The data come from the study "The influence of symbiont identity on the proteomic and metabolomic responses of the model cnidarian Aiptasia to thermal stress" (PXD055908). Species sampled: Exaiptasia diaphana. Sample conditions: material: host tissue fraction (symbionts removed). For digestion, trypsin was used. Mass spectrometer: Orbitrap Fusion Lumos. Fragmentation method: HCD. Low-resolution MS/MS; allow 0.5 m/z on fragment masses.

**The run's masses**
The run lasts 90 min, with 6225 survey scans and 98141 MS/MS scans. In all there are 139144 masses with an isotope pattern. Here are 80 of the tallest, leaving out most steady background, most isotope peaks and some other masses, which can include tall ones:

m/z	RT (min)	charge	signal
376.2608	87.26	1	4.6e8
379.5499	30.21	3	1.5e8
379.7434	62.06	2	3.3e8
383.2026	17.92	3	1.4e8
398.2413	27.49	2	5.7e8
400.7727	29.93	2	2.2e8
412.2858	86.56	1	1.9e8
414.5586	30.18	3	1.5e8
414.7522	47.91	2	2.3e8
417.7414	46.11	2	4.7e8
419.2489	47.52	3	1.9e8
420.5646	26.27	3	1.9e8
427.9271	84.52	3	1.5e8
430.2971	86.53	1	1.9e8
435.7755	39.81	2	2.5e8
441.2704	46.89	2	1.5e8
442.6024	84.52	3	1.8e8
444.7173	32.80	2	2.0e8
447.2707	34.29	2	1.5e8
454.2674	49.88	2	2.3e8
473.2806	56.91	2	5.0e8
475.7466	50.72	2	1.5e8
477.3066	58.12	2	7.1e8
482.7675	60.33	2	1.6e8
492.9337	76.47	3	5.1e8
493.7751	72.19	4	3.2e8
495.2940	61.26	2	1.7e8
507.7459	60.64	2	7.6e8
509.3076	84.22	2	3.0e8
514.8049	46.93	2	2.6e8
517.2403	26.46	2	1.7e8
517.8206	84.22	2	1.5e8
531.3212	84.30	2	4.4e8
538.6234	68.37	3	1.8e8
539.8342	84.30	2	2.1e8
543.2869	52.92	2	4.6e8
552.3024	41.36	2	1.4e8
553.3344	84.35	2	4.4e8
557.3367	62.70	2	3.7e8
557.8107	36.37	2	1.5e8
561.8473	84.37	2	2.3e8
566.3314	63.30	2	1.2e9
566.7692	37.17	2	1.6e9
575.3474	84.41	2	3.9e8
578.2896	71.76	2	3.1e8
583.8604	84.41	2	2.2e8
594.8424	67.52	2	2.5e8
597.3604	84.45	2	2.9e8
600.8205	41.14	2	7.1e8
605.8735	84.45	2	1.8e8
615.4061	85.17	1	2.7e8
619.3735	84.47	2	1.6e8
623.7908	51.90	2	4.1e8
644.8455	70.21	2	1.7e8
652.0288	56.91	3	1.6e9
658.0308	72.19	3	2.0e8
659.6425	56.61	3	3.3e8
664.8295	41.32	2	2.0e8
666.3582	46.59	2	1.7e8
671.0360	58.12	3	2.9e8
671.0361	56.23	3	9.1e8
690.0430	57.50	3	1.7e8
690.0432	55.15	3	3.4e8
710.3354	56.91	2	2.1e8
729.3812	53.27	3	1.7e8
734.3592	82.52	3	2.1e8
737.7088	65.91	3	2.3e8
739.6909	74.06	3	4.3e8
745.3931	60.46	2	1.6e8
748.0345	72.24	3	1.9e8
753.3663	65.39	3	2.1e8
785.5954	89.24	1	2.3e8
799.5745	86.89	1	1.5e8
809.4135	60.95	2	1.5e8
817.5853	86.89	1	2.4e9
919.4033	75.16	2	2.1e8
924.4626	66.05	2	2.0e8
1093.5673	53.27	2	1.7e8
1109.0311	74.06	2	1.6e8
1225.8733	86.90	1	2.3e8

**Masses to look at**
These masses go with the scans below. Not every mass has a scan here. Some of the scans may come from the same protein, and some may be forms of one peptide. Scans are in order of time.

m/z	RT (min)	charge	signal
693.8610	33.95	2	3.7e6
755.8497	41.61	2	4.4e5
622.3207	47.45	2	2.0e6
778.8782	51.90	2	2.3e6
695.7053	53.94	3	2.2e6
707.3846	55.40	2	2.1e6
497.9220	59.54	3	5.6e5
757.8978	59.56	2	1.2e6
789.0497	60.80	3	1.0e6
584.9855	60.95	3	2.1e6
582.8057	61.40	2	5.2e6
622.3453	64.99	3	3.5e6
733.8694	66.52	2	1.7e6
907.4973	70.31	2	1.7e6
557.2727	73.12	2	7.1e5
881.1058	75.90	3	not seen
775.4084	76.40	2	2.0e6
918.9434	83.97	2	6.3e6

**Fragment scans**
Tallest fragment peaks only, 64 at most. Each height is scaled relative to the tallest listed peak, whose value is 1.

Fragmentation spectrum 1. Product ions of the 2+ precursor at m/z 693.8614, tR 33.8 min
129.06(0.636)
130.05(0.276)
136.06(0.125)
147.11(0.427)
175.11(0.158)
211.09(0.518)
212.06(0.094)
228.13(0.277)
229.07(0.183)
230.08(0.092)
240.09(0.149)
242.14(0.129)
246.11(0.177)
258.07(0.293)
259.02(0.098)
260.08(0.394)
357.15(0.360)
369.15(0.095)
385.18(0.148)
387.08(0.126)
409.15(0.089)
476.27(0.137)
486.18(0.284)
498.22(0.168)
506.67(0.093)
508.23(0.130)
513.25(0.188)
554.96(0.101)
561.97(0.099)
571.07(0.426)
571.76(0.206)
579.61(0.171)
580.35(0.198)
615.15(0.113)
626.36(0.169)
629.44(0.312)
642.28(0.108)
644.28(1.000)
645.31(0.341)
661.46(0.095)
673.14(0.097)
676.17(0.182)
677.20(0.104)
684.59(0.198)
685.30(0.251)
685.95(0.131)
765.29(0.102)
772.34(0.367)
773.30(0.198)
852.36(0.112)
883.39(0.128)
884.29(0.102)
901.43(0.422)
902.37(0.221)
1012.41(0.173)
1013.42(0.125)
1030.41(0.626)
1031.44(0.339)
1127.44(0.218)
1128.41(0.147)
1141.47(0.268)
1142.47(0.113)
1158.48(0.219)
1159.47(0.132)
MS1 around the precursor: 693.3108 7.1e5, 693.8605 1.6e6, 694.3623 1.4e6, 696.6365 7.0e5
What each peak is: 147.11 is y1 +K, 260.08 is y2 +L, 476.27 is y4 +SE, 644.28 is y6 +PA, 772.34 is y7 +K, 901.43 is y8 +E, 1030.41 is y9 +E, 1158.48 is y10 +Q, 629.44 is y11++ +V, 229.07 is b2 +[Acetyl]-SV, 357.15 is b3 +Q, 486.18 is b4 +E, 615.15 is b5 +E, 1127.44 is b10, 129.06 is y1-H2O, 242.14 is y2-H2O, 1141.47 is y10-NH3, 211.09 is b2-H2O, 883.39 is y8-H2O or a8, 645.31 is y6 13C, 773.30 is y7 13C, 902.37 is y8 13C, 1031.44 is y9 13C, 1128.41 is b10 13C, 1142.47 is y10-NH3 13C, 1159.47 is y10 13C
Rank 1: [Acetyl]-SVQEEKPASELK
Confidence: near certain

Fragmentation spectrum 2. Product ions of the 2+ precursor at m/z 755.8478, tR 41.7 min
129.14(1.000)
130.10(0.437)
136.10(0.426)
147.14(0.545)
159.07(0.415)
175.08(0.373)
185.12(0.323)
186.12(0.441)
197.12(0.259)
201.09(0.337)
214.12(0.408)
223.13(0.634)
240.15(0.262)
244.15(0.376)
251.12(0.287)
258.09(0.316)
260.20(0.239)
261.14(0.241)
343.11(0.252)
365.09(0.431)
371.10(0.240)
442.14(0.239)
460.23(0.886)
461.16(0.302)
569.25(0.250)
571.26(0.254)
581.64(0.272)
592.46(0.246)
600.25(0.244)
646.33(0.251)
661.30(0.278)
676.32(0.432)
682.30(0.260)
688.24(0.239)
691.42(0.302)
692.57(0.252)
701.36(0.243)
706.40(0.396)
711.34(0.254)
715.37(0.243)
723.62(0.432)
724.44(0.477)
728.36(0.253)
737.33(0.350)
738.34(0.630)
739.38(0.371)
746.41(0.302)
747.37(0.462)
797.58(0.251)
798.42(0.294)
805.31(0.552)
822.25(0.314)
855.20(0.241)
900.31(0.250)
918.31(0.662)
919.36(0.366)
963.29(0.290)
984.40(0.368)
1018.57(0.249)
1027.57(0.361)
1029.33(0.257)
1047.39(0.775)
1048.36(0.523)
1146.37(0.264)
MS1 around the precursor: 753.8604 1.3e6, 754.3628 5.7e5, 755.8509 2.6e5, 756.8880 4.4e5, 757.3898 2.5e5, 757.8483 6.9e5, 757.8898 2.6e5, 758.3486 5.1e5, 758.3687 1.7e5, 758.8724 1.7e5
What each peak is: 147.14 is y1 +K, 460.23 is y4 +PSE, 676.32 is y6 +SE, 805.31 is y7 +E, 918.31 is y8 +I, 1047.39 is y9 +E, 251.12 is b2 +SY, 365.09 is b3 +N, 706.40 is b6 +VEI, 129.14 is y1-H2O, 442.14 is y4-H2O, 571.26 is y5-H2O, 900.31 is y8-H2O, 688.24 is b6-H2O, 223.13 is a2, 136.10 is Imm-Y, 461.16 is y4 13C, 919.36 is y8 13C, 1048.36 is y9 13C
Rank 1: SYNVEIESEPSEK
Confidence: near certain

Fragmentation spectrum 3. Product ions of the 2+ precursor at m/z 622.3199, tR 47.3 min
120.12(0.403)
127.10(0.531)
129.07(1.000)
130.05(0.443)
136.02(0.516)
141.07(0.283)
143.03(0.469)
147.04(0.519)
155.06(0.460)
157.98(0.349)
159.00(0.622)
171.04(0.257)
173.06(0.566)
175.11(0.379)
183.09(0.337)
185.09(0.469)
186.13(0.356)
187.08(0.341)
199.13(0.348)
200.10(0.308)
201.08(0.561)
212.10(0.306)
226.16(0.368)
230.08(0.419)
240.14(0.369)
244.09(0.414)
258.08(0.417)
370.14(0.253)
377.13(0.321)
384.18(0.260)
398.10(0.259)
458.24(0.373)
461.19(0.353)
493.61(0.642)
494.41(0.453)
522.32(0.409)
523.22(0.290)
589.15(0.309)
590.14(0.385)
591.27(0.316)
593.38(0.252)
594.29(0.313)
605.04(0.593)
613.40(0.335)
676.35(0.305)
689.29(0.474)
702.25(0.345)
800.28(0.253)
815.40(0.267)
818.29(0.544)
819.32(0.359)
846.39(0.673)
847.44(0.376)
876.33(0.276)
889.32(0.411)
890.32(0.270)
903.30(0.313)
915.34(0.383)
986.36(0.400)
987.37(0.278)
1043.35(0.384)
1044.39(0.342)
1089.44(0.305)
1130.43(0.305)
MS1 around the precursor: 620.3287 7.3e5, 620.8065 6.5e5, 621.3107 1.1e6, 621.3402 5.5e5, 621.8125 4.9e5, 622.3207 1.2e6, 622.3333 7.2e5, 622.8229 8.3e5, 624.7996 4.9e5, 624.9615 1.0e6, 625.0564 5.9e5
What each peak is: 147.04 is y1 +K, 461.19 is y3 +WQ, 590.14 is y4 +E, 689.29 is y5 +V, 818.29 is y6 +E, 889.32 is y7 +A, 986.36 is y8 +P, 1043.35 is y9 +G, 522.32 is y9++, 1130.43 is y10 +S, 201.08 is b2 +LS, 258.08 is b3 +G, 129.07 is y1-H2O, 800.28 is y6-H2O, 173.06 is a2, 230.08 is a3, 398.10 is a5, 613.40 is precursor-H2O++, 159.00 is Imm-W, 819.32 is y6 13C, 890.32 is y7 13C, 987.37 is y8 13C
Rank 1: LSGPAEVEWQK
Confidence: near certain

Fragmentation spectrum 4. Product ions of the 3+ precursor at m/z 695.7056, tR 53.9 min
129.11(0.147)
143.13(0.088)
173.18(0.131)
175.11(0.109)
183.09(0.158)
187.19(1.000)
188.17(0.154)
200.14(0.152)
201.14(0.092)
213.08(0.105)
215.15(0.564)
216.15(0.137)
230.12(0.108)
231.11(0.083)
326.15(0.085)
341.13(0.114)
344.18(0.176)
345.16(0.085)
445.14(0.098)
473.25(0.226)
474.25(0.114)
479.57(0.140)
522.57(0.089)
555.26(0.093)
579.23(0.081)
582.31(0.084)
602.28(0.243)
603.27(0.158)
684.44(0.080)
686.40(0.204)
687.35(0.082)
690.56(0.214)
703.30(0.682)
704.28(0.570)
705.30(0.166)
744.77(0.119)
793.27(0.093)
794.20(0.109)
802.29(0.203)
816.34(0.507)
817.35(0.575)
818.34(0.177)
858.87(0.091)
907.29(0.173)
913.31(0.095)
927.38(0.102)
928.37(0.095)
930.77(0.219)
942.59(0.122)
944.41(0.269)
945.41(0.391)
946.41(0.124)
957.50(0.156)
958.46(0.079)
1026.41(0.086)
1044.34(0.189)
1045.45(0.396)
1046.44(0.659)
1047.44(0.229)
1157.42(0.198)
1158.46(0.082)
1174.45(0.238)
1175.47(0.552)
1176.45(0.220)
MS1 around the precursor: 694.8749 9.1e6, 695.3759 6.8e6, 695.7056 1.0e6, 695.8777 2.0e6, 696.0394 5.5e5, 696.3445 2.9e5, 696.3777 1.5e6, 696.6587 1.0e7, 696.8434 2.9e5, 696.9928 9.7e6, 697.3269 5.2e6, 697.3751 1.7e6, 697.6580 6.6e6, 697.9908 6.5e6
What each peak is: nothing assigned
Rank 1: unknown

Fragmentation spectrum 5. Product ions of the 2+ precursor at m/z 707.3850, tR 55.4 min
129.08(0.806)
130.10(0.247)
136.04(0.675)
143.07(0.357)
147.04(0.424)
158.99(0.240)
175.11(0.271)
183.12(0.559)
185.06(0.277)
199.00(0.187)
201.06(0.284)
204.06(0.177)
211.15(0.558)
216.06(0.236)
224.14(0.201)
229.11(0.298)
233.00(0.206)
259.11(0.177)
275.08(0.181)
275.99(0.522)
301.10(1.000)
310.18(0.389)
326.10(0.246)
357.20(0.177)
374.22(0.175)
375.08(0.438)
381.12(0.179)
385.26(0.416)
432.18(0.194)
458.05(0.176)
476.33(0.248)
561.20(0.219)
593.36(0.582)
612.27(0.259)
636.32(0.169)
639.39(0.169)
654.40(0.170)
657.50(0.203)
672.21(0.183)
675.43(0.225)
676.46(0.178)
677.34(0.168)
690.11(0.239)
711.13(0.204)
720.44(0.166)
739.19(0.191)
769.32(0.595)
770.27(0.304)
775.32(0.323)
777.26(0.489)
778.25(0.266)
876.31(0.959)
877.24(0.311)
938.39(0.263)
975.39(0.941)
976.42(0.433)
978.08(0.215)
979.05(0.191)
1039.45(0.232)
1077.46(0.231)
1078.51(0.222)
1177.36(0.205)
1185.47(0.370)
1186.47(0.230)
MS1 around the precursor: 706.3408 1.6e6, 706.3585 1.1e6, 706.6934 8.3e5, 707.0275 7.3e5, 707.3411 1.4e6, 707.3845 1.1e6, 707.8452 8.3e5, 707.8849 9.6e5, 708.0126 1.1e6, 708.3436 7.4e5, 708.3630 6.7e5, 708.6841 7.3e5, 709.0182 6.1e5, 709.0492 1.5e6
What each peak is: 175.11 is y1 +R, 375.08 is y3 +SI, 432.18 is y4 +G, 561.20 is y5 +E, 777.26 is y7 +TD, 876.31 is y8 +V, 975.39 is y9 +V, 1185.47 is y11 +PL, 593.36 is y11++, 229.11 is b2 +VE, 326.10 is b3 +P, 1039.45 is b10, 357.20 is y3-H2O, 201.06 is a2, 778.25 is y7 13C, 877.24 is y8 13C, 976.42 is y9 13C, 1186.47 is y11 13C
Rank 1: VEPLVVTDEGSIR
Confidence: near certain

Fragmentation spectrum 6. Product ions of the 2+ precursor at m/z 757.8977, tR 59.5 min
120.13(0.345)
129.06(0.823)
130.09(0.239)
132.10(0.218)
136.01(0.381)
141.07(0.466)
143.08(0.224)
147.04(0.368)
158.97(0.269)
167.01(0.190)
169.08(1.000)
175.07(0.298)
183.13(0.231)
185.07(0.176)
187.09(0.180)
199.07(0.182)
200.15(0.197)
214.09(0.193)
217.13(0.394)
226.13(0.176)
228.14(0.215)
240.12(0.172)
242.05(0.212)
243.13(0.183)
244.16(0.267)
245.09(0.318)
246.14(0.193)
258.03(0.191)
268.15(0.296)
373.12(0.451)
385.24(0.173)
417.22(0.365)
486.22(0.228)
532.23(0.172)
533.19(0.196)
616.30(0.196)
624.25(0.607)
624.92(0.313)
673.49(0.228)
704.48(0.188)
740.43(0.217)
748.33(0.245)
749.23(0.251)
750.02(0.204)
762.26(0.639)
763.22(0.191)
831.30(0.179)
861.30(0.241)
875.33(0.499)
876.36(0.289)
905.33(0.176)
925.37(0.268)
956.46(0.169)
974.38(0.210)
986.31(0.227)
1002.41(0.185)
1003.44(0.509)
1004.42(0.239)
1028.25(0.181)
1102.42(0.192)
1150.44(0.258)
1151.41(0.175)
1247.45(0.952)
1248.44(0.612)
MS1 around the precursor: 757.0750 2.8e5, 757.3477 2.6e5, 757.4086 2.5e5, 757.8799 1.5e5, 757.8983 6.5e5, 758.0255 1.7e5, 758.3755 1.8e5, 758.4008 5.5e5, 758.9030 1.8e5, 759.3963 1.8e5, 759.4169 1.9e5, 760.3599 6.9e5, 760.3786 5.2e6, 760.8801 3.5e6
What each peak is: 147.04 is y1 +K, 246.14 is y2 +V, 417.22 is y4 +GN, 532.23 is y5 +D, 762.26 is y7 +TE, 875.33 is y8 +I, 1003.44 is y9 +Q, 1150.44 is y10 +F, 1247.45 is y11 +P, 624.25 is y11++, 169.08 is b2 +AP, 268.15 is b3 +V, 129.06 is y1-H2O, 228.14 is y2-H2O, 141.07 is a2, 240.12 is a3, 120.13 is Imm-F, 763.22 is y7 13C, 876.36 is y8 13C, 1004.42 is y9 13C, 1151.41 is y10 13C, 1248.44 is y11 13C
Rank 1: APVPFQITEDGNVK
Confidence: near certain

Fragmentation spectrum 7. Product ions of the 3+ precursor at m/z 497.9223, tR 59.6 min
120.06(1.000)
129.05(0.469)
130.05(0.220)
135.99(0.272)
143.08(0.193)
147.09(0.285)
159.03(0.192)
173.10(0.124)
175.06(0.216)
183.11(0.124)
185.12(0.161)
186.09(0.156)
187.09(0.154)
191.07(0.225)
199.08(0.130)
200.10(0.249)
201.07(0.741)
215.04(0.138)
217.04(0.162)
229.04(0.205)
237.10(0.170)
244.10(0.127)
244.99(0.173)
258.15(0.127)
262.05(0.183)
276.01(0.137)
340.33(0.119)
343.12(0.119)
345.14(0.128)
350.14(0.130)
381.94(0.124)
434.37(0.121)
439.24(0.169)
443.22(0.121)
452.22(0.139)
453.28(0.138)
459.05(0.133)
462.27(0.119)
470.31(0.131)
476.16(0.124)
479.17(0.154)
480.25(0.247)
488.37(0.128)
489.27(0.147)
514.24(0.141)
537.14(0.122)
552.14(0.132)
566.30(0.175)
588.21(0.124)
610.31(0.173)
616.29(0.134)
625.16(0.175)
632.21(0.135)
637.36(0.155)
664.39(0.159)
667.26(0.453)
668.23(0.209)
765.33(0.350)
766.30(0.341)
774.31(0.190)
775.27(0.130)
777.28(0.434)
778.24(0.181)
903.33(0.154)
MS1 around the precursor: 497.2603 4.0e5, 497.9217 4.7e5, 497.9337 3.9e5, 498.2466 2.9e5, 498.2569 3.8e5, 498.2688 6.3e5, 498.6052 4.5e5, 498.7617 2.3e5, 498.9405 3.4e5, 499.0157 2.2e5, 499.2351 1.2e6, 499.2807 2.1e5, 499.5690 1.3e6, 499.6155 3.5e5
What each peak is: 147.09 is y1 +K, 345.14 is y3 +PT, 588.21 is y5 +DK, 774.31 is y6 +W, 903.33 is y7 +E, 452.22 is y7++, 566.30 is y9++ +DI, 262.05 is b2 +FN, 476.16 is b4 +VD, 129.05 is y1-H2O, 244.10 is b2-H2O, 244.99 is b2-NH3, 343.12 is b3-H2O, 120.06 is Imm-F, 159.03 is Imm-W
Rank 1: FNVDIEWDKPTK
Confidence: near certain

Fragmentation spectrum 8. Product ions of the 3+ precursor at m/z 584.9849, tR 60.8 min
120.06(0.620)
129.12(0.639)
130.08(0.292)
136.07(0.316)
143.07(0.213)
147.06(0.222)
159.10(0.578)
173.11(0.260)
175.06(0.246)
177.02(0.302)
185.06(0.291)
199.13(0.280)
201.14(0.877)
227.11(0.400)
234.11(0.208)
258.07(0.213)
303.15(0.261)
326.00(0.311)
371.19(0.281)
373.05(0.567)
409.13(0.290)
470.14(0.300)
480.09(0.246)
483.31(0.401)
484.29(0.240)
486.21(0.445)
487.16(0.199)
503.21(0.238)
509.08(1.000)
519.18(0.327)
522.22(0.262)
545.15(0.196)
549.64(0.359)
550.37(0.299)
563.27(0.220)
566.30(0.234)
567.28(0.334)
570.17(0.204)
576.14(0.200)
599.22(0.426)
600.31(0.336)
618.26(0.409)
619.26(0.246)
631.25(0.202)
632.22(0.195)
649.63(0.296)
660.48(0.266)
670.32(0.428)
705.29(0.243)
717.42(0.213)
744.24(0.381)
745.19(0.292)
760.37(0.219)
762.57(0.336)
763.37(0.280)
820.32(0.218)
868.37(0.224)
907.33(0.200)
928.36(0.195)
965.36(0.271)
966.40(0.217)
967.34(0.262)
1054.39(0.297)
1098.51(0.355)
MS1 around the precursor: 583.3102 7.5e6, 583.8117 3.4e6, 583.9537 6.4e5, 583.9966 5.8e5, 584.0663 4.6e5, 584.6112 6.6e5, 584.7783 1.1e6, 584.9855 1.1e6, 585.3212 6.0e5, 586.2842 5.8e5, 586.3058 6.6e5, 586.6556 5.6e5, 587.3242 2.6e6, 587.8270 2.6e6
What each peak is: 147.06 is y1 +K, 631.25 is y5, 744.24 is y6 +L, 1098.51 is y9 +PE[Carbamidomethyl]A, 549.64 is y9++, 649.63 is y11++ +VT, 762.57 is y13++ +PE, 509.08 is y13+++, 326.00 is b3 +DLP, 470.14 is b8++, 258.07 is y2-NH3, 201.14 is a2
Rank 1: DLPEVTPE[Carbamidomethyl]ALEQVKK
Confidence: likely

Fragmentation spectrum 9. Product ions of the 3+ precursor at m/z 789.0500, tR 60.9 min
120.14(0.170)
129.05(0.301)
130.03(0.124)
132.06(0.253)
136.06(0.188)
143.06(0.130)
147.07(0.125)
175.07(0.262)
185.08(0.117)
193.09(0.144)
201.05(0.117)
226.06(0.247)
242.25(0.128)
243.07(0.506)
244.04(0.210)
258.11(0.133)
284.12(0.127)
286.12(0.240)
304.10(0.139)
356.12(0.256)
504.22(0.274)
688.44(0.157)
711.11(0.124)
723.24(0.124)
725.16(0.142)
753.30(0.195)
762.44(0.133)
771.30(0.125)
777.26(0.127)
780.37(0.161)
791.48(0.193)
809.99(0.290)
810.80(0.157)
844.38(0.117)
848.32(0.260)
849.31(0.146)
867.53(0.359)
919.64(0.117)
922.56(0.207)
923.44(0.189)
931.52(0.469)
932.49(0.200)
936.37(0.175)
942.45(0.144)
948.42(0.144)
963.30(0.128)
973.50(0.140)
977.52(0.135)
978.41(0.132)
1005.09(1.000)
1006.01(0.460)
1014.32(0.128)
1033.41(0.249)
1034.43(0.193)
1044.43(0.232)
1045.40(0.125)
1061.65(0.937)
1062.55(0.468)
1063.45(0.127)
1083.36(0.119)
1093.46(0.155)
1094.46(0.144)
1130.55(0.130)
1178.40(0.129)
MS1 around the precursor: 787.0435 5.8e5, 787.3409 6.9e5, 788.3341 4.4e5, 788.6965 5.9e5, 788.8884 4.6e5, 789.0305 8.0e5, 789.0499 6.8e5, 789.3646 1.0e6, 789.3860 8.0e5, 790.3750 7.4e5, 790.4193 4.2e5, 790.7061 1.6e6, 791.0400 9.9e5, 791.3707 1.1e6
What each peak is: 175.07 is y1 +R, 844.38 is y8, 973.50 is y9 +E, 1044.43 is y10 +A, 791.48 is y14++, 848.32 is y15++ +I, 977.52 is y18++ +DSG, 1061.65 is y20++ +PA, 129.05 is b2 +GA, 243.07 is b3 +N, 286.12 is y2-NH3, 356.12 is y3-H2O, 867.53 is y16-H2O++, 226.06 is b3-NH3, 136.06 is Imm-Y, 1045.40 is y10 13C
Rank 1: GANPADSGIYTC[Carbamidomethyl]IAENDAGIAKR selected as M+1
Confidence: near certain

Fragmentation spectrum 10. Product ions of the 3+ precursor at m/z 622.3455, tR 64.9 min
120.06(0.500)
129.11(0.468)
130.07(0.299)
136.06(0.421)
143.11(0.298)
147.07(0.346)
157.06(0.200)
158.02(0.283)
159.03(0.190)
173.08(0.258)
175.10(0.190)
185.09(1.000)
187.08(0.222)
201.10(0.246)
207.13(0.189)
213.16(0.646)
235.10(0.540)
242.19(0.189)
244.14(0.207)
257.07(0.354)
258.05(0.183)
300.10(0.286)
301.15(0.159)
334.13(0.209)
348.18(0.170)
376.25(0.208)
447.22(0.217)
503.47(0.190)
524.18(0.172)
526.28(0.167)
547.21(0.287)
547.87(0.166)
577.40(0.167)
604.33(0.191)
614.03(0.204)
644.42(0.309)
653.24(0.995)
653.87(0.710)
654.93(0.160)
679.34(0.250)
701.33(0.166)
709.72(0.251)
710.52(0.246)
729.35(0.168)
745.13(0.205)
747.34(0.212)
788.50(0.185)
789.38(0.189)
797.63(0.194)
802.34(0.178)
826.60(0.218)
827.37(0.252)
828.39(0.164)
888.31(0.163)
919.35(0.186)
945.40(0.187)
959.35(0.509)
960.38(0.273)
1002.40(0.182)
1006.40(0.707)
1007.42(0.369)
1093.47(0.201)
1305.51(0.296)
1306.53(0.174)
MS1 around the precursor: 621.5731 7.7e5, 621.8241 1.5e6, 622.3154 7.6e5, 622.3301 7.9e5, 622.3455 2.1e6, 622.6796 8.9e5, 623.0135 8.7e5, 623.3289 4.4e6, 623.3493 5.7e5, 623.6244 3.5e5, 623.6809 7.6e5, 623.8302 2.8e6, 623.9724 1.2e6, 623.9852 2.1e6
What each peak is: 147.07 is y1 +K, 187.08 is y3++ +LL, 1006.40 is y9, 1093.47 is y10 +S, 547.21 is y10++, 1305.51 is y12 +PD, 653.24 is y12++, 709.72 is y13++ +L, 827.37 is y15++ +YA, 213.16 is b2 +IV, 376.25 is b3 +Y, 447.22 is b4 +A, 747.34 is b14++, 129.11 is y1-H2O, 242.19 is y2-H2O, 644.42 is y12-H2O++, 185.09 is a2, 348.18 is a3, 136.06 is Imm-Y, 1007.42 is y9 13C, 1306.53 is y12 13C
Rank 1: IVYALPDSPDANHVLLK
Confidence: near certain

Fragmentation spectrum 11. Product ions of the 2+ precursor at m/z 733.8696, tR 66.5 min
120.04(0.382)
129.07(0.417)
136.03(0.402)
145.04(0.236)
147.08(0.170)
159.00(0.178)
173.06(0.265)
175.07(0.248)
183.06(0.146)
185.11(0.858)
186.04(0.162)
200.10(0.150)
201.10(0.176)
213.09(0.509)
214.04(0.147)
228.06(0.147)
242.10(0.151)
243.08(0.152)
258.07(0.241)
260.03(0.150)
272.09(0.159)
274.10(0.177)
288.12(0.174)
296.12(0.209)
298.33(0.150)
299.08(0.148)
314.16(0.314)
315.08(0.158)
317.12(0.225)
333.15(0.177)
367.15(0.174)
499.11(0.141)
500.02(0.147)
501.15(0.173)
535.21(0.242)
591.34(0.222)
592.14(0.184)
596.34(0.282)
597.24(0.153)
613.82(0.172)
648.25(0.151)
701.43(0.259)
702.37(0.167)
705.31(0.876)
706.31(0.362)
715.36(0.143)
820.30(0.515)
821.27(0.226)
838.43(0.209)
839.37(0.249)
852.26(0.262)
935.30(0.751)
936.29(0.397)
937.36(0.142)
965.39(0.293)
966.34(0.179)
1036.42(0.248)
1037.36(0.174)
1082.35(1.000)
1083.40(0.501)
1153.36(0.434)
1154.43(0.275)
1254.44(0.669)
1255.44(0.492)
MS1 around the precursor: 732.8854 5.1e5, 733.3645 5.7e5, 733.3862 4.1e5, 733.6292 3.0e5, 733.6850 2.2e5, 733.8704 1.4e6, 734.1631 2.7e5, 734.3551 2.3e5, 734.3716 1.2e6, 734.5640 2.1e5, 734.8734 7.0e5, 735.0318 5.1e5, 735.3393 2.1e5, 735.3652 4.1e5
What each peak is: 175.07 is y1 +R, 288.12 is y2 +L, 535.21 is y4 +C[Carbamidomethyl]S, 648.25 is y5 +I, 705.31 is y6 +G, 820.30 is y7 +D, 935.30 is y8 +D, 1082.35 is y9 +F, 1153.36 is y10 +A, 1254.44 is y11 +T, 213.09 is b2 +IV, 314.16 is b3 +T, 296.12 is b3-H2O, 367.15 is b4-H2O, 185.11 is a2, 120.04 is Imm-F, 706.31 is y6 13C, 821.27 is y7 13C, 936.29 is y8 13C, 1083.40 is y9 13C, 1154.43 is y10 13C, 1255.44 is y11 13C
Rank 1: IVTAFDDGIC[Carbamidomethyl]SLR
Confidence: near certain

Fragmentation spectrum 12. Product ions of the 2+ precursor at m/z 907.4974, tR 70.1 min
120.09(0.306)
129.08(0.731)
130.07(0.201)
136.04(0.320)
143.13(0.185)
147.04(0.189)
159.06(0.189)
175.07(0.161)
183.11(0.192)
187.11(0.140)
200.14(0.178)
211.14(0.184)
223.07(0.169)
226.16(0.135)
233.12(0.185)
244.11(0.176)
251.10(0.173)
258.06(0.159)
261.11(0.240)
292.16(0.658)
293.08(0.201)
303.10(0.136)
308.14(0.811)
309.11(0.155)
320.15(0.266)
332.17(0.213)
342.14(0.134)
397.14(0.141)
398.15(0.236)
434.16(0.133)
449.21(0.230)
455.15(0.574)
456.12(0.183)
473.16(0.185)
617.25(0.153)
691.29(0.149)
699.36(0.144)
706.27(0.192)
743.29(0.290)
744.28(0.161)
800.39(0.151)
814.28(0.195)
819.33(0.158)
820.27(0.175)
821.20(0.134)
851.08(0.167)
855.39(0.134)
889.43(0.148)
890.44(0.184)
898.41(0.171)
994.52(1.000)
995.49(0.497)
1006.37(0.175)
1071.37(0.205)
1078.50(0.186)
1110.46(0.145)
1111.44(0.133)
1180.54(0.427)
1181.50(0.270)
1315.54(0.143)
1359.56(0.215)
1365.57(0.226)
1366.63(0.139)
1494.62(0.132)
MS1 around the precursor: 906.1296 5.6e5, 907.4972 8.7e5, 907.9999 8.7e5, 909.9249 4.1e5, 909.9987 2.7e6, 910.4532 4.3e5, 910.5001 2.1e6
What each peak is: 175.07 is y1 +R, 303.10 is y3 +AG, 473.16 is y5 +AV, 699.36 is y7 +II, 994.52 is y10 +PVV, 1180.54 is y12 +GE, 1365.57 is y14 +GQ, 320.15 is b2 +[Carbamidomethyl]-VY, 691.29 is b6, 820.27 is b7 +E, 455.15 is y5-H2O, 617.25 is b5-NH3, 129.08 is a1, 292.16 is a2, 449.21 is b3 or y9++, 1494.62 is y15 or b14-NH3, 898.41 is precursor-H2O++, 136.04 is Imm-Y, 456.12 is y5-H2O 13C, 995.49 is y10 13C, 1181.50 is y12 13C, 1366.63 is y14 13C
Rank 1: [Carbamidomethyl]-VYEGQGEPVVIIAVAGR
Confidence: likely

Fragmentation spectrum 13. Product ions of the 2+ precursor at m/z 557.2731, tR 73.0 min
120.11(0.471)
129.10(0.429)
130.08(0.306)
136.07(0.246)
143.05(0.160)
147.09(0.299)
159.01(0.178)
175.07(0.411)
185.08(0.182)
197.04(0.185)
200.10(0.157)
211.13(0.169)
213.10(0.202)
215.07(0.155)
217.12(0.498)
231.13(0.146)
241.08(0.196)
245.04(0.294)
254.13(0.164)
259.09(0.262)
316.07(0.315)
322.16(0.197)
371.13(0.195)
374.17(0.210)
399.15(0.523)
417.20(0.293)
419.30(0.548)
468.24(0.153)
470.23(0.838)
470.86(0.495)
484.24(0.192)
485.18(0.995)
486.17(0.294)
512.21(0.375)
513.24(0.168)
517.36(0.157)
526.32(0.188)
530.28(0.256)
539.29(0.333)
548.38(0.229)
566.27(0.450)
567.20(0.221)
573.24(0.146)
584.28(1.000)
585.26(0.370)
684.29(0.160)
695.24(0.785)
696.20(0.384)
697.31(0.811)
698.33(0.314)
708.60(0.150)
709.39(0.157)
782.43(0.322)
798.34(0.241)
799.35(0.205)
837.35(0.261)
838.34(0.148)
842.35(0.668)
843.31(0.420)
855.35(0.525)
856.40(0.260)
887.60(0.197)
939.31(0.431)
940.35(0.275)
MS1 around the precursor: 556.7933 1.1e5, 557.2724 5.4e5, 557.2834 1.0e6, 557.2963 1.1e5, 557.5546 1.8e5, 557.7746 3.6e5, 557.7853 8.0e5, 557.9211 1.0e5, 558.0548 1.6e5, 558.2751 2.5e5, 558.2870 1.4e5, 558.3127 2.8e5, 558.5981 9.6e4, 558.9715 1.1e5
What each peak is: 322.16 is y2 +FR, 419.30 is y3 +P, 566.27 is y4 +F, 842.35 is y6 +FE, 470.23 is y7++ +P, 254.13 is b3-H2O, 530.28 is b5-H2O, 147.09 is a2, 175.07 is y1 or b2, 695.24 is y5 or b6, 939.31 is y7 or b8, 120.11 is Imm-F, 567.20 is y4 13C, 843.31 is y6 13C
Rank 1: SSPFEFPFR
Confidence: near certain

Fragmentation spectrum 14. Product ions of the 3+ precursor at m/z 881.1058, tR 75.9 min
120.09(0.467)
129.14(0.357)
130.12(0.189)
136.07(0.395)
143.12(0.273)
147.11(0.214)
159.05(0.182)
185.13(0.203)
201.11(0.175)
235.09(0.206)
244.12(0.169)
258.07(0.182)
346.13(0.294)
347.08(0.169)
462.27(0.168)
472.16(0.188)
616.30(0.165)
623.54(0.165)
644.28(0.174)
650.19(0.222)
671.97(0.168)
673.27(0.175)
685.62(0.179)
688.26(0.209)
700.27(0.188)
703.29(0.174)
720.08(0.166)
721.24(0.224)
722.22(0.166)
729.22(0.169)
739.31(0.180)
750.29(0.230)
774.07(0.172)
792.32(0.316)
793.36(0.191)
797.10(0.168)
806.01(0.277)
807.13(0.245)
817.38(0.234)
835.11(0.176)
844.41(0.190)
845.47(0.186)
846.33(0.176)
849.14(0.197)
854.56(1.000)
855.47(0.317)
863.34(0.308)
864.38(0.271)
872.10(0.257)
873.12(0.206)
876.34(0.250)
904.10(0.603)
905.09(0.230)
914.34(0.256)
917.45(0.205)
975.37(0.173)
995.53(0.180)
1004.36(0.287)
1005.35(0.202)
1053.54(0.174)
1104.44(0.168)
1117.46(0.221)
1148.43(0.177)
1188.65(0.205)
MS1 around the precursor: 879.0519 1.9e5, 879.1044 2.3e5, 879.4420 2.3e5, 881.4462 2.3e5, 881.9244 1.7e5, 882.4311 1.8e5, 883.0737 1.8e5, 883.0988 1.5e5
What each peak is: 147.11 is y1 +K, 462.27 is y4 +LTT, 685.62 is y12++, 806.01 is y14++ +LQ, 854.56 is y15++ +P, 904.10 is y16++ +V, 129.14 is y1-H2O, 817.38 is b7-H2O, 917.45 is b8-NH3, 1188.65 is b21-H2O++, 235.09 is a2, 975.37 is y9 or b17-H2O++, 120.09 is Imm-F
Rank 1: FDDDENVVPLQVTH[Carbamidomethyl]EGDLVLTTK
Confidence: long shot

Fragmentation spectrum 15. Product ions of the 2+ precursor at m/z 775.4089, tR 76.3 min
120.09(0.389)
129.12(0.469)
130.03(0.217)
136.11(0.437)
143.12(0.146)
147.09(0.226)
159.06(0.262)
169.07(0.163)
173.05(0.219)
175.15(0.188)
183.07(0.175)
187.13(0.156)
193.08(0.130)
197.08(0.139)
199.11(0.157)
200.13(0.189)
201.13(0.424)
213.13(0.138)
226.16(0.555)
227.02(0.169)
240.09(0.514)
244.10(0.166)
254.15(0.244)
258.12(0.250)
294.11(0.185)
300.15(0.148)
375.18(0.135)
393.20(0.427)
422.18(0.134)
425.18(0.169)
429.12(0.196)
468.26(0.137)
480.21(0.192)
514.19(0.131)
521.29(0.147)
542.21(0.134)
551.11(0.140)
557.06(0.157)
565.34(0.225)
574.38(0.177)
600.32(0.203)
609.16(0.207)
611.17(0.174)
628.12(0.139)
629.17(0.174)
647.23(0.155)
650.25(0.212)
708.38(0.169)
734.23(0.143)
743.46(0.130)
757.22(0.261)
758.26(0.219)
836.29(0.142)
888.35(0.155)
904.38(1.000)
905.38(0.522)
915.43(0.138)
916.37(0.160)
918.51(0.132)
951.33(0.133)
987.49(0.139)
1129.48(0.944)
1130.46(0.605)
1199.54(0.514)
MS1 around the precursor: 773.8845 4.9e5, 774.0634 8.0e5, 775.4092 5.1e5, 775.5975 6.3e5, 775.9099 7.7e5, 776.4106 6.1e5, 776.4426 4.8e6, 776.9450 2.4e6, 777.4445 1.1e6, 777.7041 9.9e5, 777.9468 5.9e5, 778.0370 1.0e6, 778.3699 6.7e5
What each peak is: 147.09 is y1 +K, 294.11 is y2 +F, 480.21 is y3 +W, 609.16 is y4 +E, 708.38 is y5 +V, 904.38 is y7 +PV, 1129.48 is y9 +PQ, 565.34 is y9++, 201.13 is b2 +VT, 258.12 is b3 +G, 743.46 is b7, 129.12 is y1-H2O, 183.07 is b2-H2O, 240.09 is b3-H2O, 628.12 is b6-H2O, 629.17 is b6-NH3, 173.05 is a2, 393.20 is a4, 120.09 is Imm-F, 136.11 is Imm-Y, 159.06 is Imm-W, 905.38 is y7 13C, 1130.46 is y9 13C
Rank 1: VTGYPQPVVEWFK
Confidence: near certain

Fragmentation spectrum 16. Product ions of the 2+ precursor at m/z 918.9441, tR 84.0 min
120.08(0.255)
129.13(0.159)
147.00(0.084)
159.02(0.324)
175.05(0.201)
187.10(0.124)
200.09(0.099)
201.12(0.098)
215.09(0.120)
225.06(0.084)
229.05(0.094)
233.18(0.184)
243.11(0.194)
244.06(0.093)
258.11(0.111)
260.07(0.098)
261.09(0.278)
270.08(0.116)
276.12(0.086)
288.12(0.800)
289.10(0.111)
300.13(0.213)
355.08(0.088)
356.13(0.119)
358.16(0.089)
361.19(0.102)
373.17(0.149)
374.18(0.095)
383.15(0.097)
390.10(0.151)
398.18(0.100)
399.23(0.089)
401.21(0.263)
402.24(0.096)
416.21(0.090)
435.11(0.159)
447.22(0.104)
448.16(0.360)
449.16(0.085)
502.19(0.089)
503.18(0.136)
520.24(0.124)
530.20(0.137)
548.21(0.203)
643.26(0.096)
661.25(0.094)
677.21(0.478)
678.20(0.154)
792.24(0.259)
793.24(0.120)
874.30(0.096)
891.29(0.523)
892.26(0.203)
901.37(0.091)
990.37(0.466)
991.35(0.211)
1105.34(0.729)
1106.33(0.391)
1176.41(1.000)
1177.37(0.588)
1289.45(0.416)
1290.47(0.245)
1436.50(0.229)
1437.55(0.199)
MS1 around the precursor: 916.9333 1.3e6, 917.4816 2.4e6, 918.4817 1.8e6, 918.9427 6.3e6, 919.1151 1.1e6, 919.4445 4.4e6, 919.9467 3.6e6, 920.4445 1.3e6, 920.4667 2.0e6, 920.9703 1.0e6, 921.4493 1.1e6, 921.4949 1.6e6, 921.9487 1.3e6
What each peak is: 175.05 is y1 +R, 361.19 is y2 +W, 448.16 is y3 +S, 677.21 is y5 +ND, 792.24 is y6 +D, 891.29 is y7 +V, 990.37 is y8 +V, 1105.34 is y9 +D, 1176.41 is y10 +A, 1289.45 is y11 +L, 1436.50 is y12 +F, 288.12 is b3 +TGE, 401.21 is b4 +I, 548.21 is b5 +F, 661.25 is b6 +L, 874.30 is y7-NH3, 270.08 is b3-H2O, 383.15 is b4-H2O, 530.20 is b5-H2O, 643.26 is b6-H2O, 260.07 is a3, 373.17 is a4, 520.24 is a5, 120.08 is Imm-F, 402.24 is b4 13C, 449.16 is y3 13C, 678.20 is y5 13C, 793.24 is y6 13C, 892.26 is y7 13C, 991.35 is y8 13C, 1106.33 is y9 13C, 1177.37 is y10 13C, 1290.47 is y11 13C, 1437.55 is y12 13C
Rank 1: TGEIFLADVVDNDSWR
Confidence: near certain

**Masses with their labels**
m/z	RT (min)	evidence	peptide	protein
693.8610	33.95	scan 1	[Acetyl]-SVQEEKPASELK	PurE domain-containing protein (A0A913XJA6)
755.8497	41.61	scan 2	SYNVEIESEPSEK	non-specific serine/threonine protein kinase (A0A913YCT5)
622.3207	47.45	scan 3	LSGPAEVEWQK	non-specific serine/threonine protein kinase (A0A913YCT5)
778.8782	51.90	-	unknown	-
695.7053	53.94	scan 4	unknown	-
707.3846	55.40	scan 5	VEPLVVTDEGSIR	non-specific serine/threonine protein kinase (A0A913YCT5)
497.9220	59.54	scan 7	FNVDIEWDKPTK	non-specific serine/threonine protein kinase (A0A913YCT5)
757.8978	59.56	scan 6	APVPFQITEDGNVK	non-specific serine/threonine protein kinase (A0A913YCT5)
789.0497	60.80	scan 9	GANPADSGIYTC[Carbamidomethyl]IAENDAGIAKR selected as M+1	non-specific serine/threonine protein kinase (A0A913YCT5)
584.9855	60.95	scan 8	DLPEVTPE[Carbamidomethyl]ALEQVKK (uncertain)	PurE domain-containing protein (A0A913XJA6), if the peptide is right
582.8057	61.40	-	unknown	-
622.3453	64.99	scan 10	IVYALPDSPDANHVLLK	PurE domain-containing protein (A0A913XJA6)
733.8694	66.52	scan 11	IVTAFDDGIC[Carbamidomethyl]SLR	non-specific serine/threonine protein kinase (A0A913YCT5)
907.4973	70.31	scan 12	[Carbamidomethyl]-VYEGQGEPVVIIAVAGR (uncertain)	PurE domain-containing protein (A0A913XJA6), if the peptide is right
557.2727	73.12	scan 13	SSPFEFPFR	Uncharacterized protein (A0A913XZQ4)
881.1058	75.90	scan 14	FDDDENVVPLQVTH[Carbamidomethyl]EGDLVLTTK (only a guess)	non-specific serine/threonine protein kinase (A0A913YCT5), if the peptide is right
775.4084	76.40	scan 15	VTGYPQPVVEWFK	non-specific serine/threonine protein kinase (A0A913YCT5)
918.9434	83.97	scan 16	TGEIFLADVVDNDSWR	PurE domain-containing protein (A0A913XJA6)

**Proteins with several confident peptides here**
- Scans 1, 10 and 16: 3 peptides of PurE domain-containing protein (A0A913XJA6). These scans cover residues 2-13, 25-41 and 209-224 of its 430 residues. Scans 8 and 12 may belong here too.
- Scans 2, 3, 5, 6, 7, 9, 11 and 15: 8 peptides of non-specific serine/threonine protein kinase (A0A913YCT5). These scans cover residues 3386-3408, 4149-4162, 4278-4288, 4446-4457, 4790-4802, 4977-4989, 5636-5648 and 5709-5721 of its 17855 residues. Scan 14 may belong here too.